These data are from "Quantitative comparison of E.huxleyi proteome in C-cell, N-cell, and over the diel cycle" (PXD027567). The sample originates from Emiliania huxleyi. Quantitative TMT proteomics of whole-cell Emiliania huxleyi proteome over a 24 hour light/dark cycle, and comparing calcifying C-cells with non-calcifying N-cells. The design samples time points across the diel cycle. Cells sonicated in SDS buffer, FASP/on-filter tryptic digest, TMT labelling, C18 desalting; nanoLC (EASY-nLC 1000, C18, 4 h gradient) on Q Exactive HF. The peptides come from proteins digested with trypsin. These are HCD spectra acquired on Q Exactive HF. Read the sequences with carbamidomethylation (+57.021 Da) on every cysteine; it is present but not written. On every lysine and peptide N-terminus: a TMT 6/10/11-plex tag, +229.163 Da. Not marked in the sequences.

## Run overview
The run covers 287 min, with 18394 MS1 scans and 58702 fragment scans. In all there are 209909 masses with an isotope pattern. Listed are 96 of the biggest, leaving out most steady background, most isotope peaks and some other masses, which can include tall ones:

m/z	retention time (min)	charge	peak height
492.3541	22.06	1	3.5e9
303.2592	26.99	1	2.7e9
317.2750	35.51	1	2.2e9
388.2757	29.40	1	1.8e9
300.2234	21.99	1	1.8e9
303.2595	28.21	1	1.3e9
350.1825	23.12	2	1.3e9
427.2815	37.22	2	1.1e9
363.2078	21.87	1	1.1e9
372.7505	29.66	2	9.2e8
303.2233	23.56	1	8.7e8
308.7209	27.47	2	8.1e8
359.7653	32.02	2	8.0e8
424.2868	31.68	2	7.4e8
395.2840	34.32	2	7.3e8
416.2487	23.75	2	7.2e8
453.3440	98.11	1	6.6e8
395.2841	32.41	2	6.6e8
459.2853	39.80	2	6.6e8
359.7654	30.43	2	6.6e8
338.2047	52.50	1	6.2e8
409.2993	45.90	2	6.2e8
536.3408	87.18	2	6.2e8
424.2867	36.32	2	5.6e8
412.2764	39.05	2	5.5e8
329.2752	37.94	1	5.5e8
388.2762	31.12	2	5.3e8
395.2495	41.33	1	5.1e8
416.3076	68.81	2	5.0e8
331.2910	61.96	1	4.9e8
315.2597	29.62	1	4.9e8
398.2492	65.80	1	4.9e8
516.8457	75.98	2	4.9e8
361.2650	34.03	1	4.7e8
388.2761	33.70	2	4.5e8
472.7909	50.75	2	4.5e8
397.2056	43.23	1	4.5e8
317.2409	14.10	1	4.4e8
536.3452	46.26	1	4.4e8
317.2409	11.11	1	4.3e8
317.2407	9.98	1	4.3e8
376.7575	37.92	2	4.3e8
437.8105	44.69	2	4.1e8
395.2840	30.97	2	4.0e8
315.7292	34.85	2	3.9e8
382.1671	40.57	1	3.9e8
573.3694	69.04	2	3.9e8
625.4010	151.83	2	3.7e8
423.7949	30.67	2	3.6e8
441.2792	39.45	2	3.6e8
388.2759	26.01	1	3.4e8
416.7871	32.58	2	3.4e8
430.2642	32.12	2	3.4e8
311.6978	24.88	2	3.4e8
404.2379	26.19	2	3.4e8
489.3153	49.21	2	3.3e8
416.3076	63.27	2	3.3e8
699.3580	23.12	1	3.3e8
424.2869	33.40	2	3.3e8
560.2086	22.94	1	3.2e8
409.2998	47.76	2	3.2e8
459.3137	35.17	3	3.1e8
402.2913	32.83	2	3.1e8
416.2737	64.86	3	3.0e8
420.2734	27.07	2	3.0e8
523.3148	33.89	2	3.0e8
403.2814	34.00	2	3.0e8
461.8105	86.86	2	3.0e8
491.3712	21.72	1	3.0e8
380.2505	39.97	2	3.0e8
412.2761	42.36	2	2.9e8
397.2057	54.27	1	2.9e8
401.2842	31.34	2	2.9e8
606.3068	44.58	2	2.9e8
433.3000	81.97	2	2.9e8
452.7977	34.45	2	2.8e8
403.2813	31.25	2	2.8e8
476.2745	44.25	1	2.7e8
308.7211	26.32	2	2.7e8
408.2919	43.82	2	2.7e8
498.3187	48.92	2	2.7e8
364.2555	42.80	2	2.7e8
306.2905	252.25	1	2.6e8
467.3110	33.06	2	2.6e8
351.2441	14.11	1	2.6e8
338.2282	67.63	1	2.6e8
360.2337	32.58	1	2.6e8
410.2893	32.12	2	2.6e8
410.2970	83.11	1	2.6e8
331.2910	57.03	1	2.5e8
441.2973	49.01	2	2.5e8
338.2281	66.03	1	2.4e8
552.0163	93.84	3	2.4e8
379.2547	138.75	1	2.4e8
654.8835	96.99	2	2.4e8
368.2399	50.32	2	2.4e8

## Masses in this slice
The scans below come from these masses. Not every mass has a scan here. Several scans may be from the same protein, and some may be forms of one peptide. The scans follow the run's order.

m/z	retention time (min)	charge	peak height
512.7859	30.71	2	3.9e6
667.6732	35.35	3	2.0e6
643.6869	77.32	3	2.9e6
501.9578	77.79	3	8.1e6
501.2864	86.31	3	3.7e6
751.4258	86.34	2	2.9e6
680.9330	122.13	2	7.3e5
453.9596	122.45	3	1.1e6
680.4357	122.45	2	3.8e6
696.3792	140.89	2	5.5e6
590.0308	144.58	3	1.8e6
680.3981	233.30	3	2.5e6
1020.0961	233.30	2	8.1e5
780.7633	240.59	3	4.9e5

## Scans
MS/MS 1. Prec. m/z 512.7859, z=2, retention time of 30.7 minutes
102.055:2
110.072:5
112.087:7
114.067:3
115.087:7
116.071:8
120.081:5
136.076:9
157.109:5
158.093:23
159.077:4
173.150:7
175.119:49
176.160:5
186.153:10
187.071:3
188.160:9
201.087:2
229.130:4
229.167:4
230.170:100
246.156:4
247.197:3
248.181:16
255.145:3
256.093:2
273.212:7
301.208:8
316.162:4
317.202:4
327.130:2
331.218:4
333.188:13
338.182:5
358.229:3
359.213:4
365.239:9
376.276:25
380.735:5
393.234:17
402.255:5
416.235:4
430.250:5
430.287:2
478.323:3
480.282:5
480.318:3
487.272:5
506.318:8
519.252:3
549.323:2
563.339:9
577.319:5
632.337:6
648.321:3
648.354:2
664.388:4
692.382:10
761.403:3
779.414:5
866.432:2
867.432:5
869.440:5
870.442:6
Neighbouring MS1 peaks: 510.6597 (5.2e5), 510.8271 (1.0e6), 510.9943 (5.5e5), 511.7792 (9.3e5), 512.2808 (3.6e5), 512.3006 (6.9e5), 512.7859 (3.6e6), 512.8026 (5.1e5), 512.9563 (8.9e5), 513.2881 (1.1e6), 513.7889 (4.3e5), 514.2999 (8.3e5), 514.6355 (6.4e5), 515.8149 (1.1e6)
Peak assignments: [(175.119, "y1"), (246.156, "y2"), (333.188, "y3"), (519.252, "y5"), (632.337, "y6"), (393.234, "b1"), (506.318, "b2"), (563.339, "b3"), (692.382, "b4"), (779.414, "b5"), (157.109, "y1-H2O"), (158.093, "y1-NH3"), (229.130, "y2-NH3"), (316.162, "y3-NH3"), (761.403, "b5-H2O"), (365.239, "a1"), (478.323, "a2"), (664.388, "a4"), (102.055, "immonium E"), (112.087, "immonium R-NH3"), (136.076, "immonium Y"), (230.170, "intact tag")]
Rank 1: YIGESAR
Chance of being right: 80%
Protein: AAA+ ATPase domain-containing protein (EMIHUDRAFT_438899, R1DAC4), if the peptide is right

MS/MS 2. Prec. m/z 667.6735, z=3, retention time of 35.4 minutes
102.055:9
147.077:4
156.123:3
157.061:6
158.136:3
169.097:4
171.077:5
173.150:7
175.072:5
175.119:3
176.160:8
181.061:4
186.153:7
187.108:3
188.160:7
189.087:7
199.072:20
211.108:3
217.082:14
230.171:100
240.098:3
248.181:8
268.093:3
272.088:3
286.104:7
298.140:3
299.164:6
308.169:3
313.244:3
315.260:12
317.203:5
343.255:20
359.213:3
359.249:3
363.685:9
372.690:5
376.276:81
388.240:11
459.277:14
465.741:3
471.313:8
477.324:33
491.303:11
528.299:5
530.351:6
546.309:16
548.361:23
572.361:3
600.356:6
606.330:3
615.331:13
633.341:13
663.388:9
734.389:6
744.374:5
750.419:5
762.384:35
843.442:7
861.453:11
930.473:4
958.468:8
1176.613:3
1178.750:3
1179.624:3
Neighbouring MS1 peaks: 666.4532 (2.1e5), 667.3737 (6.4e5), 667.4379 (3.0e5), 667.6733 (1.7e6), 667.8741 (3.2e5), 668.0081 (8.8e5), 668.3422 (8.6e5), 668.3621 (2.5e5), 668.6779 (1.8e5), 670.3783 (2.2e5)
Peak assignments: [(376.276, "y1"), (477.324, "y2"), (548.361, "y3"), (663.388, "y4"), (750.419, "y5"), (317.203, "b1"), (388.240, "b2"), (459.277, "b3"), (546.309, "b4"), (633.341, "b5"), (762.384, "b6"), (861.453, "b7"), (359.249, "y1-NH3"), (530.351, "y3-H2O"), (528.299, "b4-H2O"), (615.331, "b5-H2O"), (744.374, "b6-H2O"), (843.442, "b7-H2O"), (930.473, "b8-H2O"), (734.389, "a6"), (147.077, "int SS-CO"), (157.061, "int SS-H2O"), (169.097, "int VS-H2O"), (175.072, "int SS"), (187.108, "int VS"), (189.087, "int SE-CO"), (199.072, "int SE-H2O"), (217.082, "int SE"), (102.055, "immonium E"), (230.171, "intact tag")]
Rank 1: SAASSEVSESSSDATK
Chance of being right: 99%
Protein: Orf 104 (orf 104, Q6VED6)

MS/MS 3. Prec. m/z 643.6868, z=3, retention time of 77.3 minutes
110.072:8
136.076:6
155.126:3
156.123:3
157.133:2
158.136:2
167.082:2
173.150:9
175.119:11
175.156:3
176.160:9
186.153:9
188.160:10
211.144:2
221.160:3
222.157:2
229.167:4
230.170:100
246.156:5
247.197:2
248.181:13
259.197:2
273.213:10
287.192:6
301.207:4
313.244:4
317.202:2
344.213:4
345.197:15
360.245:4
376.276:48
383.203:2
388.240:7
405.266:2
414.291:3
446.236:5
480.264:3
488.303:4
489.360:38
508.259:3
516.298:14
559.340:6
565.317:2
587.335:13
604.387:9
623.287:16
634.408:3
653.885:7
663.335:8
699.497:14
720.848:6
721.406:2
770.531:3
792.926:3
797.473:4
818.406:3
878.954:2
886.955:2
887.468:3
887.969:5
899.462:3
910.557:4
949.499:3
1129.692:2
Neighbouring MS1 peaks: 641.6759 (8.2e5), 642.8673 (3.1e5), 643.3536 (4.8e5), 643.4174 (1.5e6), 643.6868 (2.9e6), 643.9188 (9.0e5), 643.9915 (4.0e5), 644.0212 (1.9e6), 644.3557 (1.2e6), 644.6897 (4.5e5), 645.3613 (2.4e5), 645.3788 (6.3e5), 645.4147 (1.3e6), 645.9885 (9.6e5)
Peak assignments: [(376.276, "y1"), (489.360, "y2"), (604.387, "y3"), (949.499, "y6"), (653.885, "y7^2"), (792.926, "y9^2"), (345.197, "b1"), (508.259, "b2"), (623.287, "b3"), (663.335, "b7^2"), (720.848, "b8^2"), (317.202, "a1"), (480.264, "a2"), (136.076, "immonium Y"), (230.170, "intact tag")]
Rank 1: DYDKTEDDLK
Chance of being right: 99%
Protein: AAA+ ATPase domain-containing protein (EMIHUDRAFT_438899, R1DAC4)
Probably co-isolated: GTQAPLIK (2+, m/z 643.42): b2 388.240, b3 516.298, b4 587.335, y4 699.497, y5 770.531, b6 797.473, b7 910.557

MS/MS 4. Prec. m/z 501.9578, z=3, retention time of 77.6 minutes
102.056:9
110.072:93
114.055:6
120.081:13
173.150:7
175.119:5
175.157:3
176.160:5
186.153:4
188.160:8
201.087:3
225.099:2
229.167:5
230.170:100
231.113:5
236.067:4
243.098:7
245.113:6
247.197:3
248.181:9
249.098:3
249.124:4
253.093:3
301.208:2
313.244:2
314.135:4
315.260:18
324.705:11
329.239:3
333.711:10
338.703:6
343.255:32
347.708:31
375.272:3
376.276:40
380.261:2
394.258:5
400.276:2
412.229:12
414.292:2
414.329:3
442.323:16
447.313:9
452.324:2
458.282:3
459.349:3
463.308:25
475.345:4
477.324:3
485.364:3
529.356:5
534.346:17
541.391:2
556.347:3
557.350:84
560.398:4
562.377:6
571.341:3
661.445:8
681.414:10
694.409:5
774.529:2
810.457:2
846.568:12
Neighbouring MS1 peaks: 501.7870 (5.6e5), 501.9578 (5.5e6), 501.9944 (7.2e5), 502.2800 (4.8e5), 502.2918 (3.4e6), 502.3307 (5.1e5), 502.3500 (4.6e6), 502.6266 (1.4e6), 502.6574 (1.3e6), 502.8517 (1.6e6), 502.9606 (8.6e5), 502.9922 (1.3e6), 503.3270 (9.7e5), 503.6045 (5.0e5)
Peak assignments: [(376.276, "y1"), (463.308, "y2"), (534.346, "y3"), (681.414, "y4"), (810.457, "y5"), (343.255, "b1"), (442.323, "b2"), (557.350, "b3"), (694.409, "b4"), (347.708, "b4^2"), (412.229, "b5^2"), (338.703, "b4-H2O^2"), (315.260, "a1"), (414.329, "a2"), (529.356, "a3"), (225.099, "int DH-CO"), (253.093, "int DH"), (102.056, "immonium E"), (110.072, "immonium H"), (120.081, "immonium F"), (230.170, "intact tag")]
Rank 1: IVDHEFASK
Chance of being right: 99%
Protein: Orf 104 (orf 104, Q6VED6)

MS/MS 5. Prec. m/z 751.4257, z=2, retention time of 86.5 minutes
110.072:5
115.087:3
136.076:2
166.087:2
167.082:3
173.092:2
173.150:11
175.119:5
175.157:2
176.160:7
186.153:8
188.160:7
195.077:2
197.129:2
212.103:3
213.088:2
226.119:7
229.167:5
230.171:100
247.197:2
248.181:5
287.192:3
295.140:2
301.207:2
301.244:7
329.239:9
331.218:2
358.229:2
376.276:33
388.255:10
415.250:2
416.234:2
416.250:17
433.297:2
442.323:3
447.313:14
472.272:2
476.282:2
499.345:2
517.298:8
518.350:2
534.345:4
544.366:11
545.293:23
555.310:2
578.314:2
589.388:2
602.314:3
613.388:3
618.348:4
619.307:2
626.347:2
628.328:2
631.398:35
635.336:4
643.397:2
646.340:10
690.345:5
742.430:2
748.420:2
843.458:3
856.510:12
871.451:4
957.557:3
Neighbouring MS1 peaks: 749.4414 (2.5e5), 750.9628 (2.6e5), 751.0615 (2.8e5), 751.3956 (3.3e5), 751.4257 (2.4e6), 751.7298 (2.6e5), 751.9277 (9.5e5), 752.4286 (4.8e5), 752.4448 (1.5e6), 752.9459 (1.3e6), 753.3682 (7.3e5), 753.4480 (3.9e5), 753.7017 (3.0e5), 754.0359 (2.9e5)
Peak assignments: [(376.276, "y1"), (447.313, "y2"), (534.345, "y3"), (631.398, "y4"), (856.510, "y6"), (957.557, "y7"), (416.250, "b1"), (545.293, "b2"), (646.340, "b3"), (871.451, "b5"), (613.388, "y4-H2O"), (628.328, "b3-H2O"), (388.255, "a1"), (517.298, "a2"), (618.348, "a3"), (843.458, "a5"), (226.119, "int PQ"), (230.171, "intact tag")]
Rank 1: WETPQPSAK
Chance of being right: 99%
Protein: Orf 104 (orf 104, Q6VED6)

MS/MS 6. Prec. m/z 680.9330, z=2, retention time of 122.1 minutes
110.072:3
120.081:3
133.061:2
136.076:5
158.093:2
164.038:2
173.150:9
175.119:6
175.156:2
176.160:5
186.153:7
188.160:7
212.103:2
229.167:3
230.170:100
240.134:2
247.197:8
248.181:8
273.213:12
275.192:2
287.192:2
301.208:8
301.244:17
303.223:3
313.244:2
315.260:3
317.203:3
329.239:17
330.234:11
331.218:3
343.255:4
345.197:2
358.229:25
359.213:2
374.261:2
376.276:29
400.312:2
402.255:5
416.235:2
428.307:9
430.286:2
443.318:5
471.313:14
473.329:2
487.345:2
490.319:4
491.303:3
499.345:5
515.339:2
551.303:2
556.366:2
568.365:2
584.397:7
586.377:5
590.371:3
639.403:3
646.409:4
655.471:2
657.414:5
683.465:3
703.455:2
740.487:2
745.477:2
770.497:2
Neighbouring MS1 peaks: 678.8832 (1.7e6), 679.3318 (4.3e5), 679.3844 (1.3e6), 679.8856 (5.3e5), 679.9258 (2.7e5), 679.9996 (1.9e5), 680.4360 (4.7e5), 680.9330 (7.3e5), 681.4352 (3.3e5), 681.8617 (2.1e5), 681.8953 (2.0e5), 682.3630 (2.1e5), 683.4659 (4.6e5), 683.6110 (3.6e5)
Peak assignments: [(376.276, "y1"), (491.303, "y2"), (590.371, "y3"), (703.455, "y4"), (329.239, "b1"), (428.307, "b2"), (499.345, "b3"), (586.377, "b4"), (657.414, "b5"), (770.497, "b6"), (568.365, "b4-H2O"), (639.403, "b5-H2O"), (301.244, "a1"), (400.312, "a2"), (230.170, "intact tag")]
Rank 1: VVASAIVDK at M+1
Chance of being right: 90%
Protein: AAA+ ATPase domain-containing protein (EMIHUDRAFT_438899, R1DAC4)

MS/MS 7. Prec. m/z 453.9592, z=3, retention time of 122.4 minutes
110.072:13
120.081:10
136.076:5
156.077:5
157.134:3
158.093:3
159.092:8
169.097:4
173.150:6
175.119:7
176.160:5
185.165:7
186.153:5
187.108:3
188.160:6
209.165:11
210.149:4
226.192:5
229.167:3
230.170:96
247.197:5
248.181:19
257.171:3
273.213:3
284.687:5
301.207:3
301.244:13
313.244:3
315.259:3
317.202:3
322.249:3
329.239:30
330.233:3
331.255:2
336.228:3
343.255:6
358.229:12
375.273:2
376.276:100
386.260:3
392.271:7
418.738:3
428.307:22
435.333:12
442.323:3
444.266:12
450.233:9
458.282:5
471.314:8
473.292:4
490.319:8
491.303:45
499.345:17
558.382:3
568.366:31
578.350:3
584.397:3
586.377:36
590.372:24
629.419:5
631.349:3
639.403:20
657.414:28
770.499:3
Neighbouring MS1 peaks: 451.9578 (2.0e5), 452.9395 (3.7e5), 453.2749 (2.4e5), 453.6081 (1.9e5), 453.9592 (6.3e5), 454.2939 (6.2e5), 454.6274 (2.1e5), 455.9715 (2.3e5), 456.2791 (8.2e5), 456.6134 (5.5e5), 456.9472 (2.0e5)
Peak assignments: [(376.276, "y1"), (491.303, "y2"), (590.372, "y3"), (329.239, "b1"), (428.307, "b2"), (499.345, "b3"), (586.377, "b4"), (657.414, "b5"), (770.499, "b6"), (473.292, "y2-H2O"), (568.366, "b4-H2O"), (639.403, "b5-H2O"), (301.244, "a1"), (558.382, "a4"), (629.419, "a5"), (230.170, "intact tag")]
Rank 1: VVASAIVDK
Chance of being right: 99%
Protein: AAA+ ATPase domain-containing protein (EMIHUDRAFT_438899, R1DAC4)

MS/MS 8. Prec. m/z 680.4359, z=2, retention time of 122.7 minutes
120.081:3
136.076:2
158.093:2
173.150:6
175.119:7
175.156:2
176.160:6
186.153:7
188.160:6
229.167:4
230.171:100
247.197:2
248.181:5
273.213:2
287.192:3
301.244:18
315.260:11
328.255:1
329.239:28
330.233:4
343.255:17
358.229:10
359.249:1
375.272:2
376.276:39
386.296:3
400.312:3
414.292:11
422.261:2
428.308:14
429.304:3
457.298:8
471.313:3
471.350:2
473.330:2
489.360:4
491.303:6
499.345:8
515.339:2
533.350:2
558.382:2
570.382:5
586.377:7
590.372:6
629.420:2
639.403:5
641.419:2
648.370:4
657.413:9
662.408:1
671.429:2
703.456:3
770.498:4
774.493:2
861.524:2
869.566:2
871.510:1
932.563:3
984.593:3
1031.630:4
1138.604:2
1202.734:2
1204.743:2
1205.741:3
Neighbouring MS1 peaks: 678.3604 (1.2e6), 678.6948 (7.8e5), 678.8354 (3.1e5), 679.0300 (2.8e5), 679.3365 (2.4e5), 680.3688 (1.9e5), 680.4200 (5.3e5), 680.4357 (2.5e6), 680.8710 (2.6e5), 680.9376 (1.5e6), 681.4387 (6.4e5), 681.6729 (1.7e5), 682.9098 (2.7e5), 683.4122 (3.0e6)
Same neutral mass as scan 7, at another charge and at about the same time. Recurring here: that scan's b2, b3, b4, b5, b6, y1, y2 and y3.
Peak assignments: [(376.276, "y1"), (491.303, "y2"), (590.372, "y3"), (703.456, "y4"), (774.493, "y5"), (861.524, "y6"), (932.563, "y7"), (1031.630, "y8"), (329.239, "b1"), (428.308, "b2"), (499.345, "b3"), (586.377, "b4"), (657.413, "b5"), (770.498, "b6"), (869.566, "b7"), (984.593, "b8"), (359.249, "y1-NH3"), (422.261, "y6-H2O^2"), (639.403, "b5-H2O"), (301.244, "a1"), (400.312, "a2"), (471.350, "a3"), (558.382, "a4"), (629.420, "a5"), (671.429, "p-H2O^2"), (230.171, "intact tag")]
Rank 1: VVASAIVDK
Chance of being right: 99%
Protein: AAA+ ATPase domain-containing protein (EMIHUDRAFT_438899, R1DAC4)

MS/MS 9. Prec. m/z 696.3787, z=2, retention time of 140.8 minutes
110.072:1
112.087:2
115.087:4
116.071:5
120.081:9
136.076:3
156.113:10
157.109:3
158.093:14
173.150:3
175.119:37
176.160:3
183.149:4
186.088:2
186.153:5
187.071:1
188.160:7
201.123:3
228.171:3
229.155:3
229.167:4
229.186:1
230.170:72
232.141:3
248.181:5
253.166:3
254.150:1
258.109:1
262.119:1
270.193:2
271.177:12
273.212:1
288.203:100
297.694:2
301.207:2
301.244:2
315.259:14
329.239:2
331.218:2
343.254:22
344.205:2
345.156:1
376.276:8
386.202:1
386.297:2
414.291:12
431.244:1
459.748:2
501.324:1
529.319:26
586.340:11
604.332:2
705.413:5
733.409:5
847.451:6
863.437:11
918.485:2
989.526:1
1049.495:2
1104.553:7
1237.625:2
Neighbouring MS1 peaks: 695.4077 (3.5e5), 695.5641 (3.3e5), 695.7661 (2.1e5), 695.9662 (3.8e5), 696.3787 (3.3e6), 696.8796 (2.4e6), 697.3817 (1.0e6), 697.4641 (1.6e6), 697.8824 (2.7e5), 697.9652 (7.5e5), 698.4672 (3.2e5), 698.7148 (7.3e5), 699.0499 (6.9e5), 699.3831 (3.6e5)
Peak assignments: [(175.119, "y1"), (288.203, "y2"), (863.437, "y8"), (1049.495, "y10"), (343.254, "b1"), (414.291, "b2"), (529.319, "b3"), (586.340, "b4"), (733.409, "b5"), (847.451, "b6"), (918.485, "b7"), (989.526, "b8"), (1104.553, "b9"), (157.109, "y1-H2O"), (158.093, "y1-NH3"), (270.193, "y2-H2O"), (271.177, "y2-NH3"), (386.202, "y3-NH3"), (315.259, "a1"), (386.297, "a2"), (501.324, "a3"), (705.413, "a5"), (186.088, "int NA"), (187.071, "int AD"), (258.109, "int AAD"), (262.119, "int FN"), (112.087, "immonium R-NH3"), (120.081, "immonium F"), (230.170, "intact tag")]
Rank 1: LADGFNAADLR
Chance of being right: 99%
Protein: AAA+ ATPase domain-containing protein (EMIHUDRAFT_438899, R1DAC4)

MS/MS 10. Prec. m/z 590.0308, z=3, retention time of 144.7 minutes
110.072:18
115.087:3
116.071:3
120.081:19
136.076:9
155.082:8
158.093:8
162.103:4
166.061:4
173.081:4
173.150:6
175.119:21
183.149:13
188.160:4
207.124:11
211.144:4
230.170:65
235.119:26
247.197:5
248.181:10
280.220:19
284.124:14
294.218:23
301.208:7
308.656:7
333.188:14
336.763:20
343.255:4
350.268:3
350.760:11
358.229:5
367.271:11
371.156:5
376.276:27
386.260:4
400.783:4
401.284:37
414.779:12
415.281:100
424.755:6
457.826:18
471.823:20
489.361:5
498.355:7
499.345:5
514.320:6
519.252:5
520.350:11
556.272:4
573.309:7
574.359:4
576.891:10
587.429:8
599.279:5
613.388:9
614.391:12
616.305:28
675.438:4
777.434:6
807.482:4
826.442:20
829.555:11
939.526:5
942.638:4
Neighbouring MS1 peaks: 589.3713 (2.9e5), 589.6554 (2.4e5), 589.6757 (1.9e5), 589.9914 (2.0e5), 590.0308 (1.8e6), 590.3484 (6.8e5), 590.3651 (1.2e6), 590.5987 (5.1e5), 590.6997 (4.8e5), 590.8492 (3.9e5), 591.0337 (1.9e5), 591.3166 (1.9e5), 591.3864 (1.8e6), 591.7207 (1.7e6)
Peak assignments: [(175.119, "y1"), (333.188, "y3"), (519.252, "y5"), (616.305, "y6"), (308.656, "y6^2"), (826.442, "y8"), (939.526, "y9"), (587.429, "b1"), (294.218, "b1^2"), (350.760, "b2^2"), (829.555, "b3"), (415.281, "b3^2"), (942.638, "b4"), (471.823, "b4^2"), (520.350, "b5^2"), (576.891, "b6^2"), (158.093, "y1-NH3"), (599.279, "y6-NH3"), (284.124, "int PGE"), (371.156, "int PGES"), (230.170, "intact tag")]
Rank 1: KIEIPLPGESAR
Chance of being right: 99%
Protein: AAA+ ATPase domain-containing protein (EMIHUDRAFT_438899, R1DAC4)

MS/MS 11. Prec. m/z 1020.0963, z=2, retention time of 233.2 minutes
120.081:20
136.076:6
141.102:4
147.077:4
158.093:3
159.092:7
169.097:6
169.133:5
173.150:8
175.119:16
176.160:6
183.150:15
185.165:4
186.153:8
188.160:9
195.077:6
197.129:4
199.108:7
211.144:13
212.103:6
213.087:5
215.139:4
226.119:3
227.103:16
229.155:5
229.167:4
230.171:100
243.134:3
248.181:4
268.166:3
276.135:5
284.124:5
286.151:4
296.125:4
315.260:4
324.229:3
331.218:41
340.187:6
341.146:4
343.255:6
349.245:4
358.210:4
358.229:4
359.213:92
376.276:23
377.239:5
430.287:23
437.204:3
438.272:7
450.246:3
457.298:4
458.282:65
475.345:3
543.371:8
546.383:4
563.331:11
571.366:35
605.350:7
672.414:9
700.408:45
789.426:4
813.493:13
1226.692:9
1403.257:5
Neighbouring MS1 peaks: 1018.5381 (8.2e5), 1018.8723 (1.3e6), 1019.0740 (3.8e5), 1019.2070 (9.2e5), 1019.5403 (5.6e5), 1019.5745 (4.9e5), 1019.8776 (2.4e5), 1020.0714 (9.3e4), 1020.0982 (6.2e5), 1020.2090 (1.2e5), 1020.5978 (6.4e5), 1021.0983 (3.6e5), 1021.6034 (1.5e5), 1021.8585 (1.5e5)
Peak assignments: [(175.119, "y1"), (450.246, "y3"), (563.331, "y4"), (789.426, "y6"), (1226.692, "y10"), (359.213, "b1"), (458.282, "b2"), (571.366, "b3"), (700.408, "b4"), (813.493, "b5"), (158.093, "y1-NH3"), (286.151, "y2-NH3"), (331.218, "a1"), (430.287, "a2"), (543.371, "a3"), (672.414, "a4"), (183.150, "int LP-CO"), (199.108, "int PE-CO"), (211.144, "int LP"), (212.103, "int NP"), (215.139, "int IE-CO"), (227.103, "int PE"), (243.134, "int IE"), (276.135, "int FQ"), (324.229, "int LPL"), (340.187, "int ELP"), (341.146, "int NPE"), (438.272, "int PLIN"), (120.081, "immonium F"), (230.171, "intact tag")]
Rank 1: EVIELPLINPELFQR
Chance of being right: 99%
Protein: AAA+ ATPase domain-containing protein (EMIHUDRAFT_438899, R1DAC4)

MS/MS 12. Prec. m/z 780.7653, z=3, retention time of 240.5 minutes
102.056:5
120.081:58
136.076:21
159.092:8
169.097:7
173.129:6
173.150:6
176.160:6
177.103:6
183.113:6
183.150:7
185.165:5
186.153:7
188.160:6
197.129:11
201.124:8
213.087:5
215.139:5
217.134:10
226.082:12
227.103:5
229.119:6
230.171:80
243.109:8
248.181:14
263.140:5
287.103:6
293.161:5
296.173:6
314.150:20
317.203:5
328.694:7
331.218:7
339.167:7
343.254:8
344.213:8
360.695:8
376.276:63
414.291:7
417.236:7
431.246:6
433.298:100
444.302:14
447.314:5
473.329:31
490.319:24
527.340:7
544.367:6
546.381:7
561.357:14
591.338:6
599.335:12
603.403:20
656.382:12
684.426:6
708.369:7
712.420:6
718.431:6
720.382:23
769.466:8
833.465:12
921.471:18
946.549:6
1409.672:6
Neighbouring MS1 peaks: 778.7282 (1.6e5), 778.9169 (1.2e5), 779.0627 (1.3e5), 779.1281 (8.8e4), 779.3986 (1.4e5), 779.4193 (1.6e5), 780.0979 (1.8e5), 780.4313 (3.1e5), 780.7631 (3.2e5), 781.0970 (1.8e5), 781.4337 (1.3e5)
Peak assignments: [(376.276, "y1"), (433.298, "y2"), (546.381, "y3"), (603.403, "y4"), (718.431, "y5"), (331.218, "b1"), (444.302, "b2"), (591.338, "b3"), (720.382, "b4"), (833.465, "b5"), (946.549, "b6"), (527.340, "b3-CH4SO"), (656.382, "b4-CH4SO"), (769.466, "b5-CH4SO"), (102.056, "immonium E"), (120.081, "immonium F"), (230.171, "intact tag")]
Rank 1: TLM[Oxidation]ELLNQLDGFDGLGK at M+2
Chance of being right: 98%
Protein: AAA+ ATPase domain-containing protein (EMIHUDRAFT_438899, R1DAC4)

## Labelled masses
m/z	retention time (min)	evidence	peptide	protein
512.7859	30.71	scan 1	YIGESAR (uncertain)	AAA+ ATPase domain-containing protein (R1DAC4), if the peptide is right
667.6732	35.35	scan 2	SAASSEVSESSSDATK	orf 104
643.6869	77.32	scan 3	DYDKTEDDLK	AAA+ ATPase domain-containing protein (R1DAC4)
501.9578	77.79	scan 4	IVDHEFASK	orf 104
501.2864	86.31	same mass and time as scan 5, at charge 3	WETPQPSAK	orf 104
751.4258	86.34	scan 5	WETPQPSAK	orf 104
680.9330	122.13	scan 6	VVASAIVDK at M+1	AAA+ ATPase domain-containing protein (R1DAC4)
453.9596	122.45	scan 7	VVASAIVDK	AAA+ ATPase domain-containing protein (R1DAC4)
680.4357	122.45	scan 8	VVASAIVDK	AAA+ ATPase domain-containing protein (R1DAC4)
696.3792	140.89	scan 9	LADGFNAADLR	AAA+ ATPase domain-containing protein (R1DAC4)
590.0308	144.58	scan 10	KIEIPLPGESAR	AAA+ ATPase domain-containing protein (R1DAC4)
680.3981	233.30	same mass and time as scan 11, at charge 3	EVIELPLINPELFQR	AAA+ ATPase domain-containing protein (R1DAC4)
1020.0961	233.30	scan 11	EVIELPLINPELFQR	AAA+ ATPase domain-containing protein (R1DAC4)
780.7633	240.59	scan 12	TLM[Oxidation]ELLNQLDGFDGLGK at M+2	AAA+ ATPase domain-containing protein (R1DAC4)

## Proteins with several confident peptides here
- Scans 2, 4 and 5: 3 peptides of Orf 104 (orf 104, Q6VED6). These scans cover residues 51-75 and 80-88 of its 103 residues.
- Scans 3, 6, 7, 8, 9, 10, 11 and 12: 6 peptides of AAA+ ATPase domain-containing protein (EMIHUDRAFT_438899, R1DAC4). These scans cover residues 44-53, 152-166, 203-211, 261-277, 303-314 and 339-349 of its 394 residues. Scan 1 may belong here too.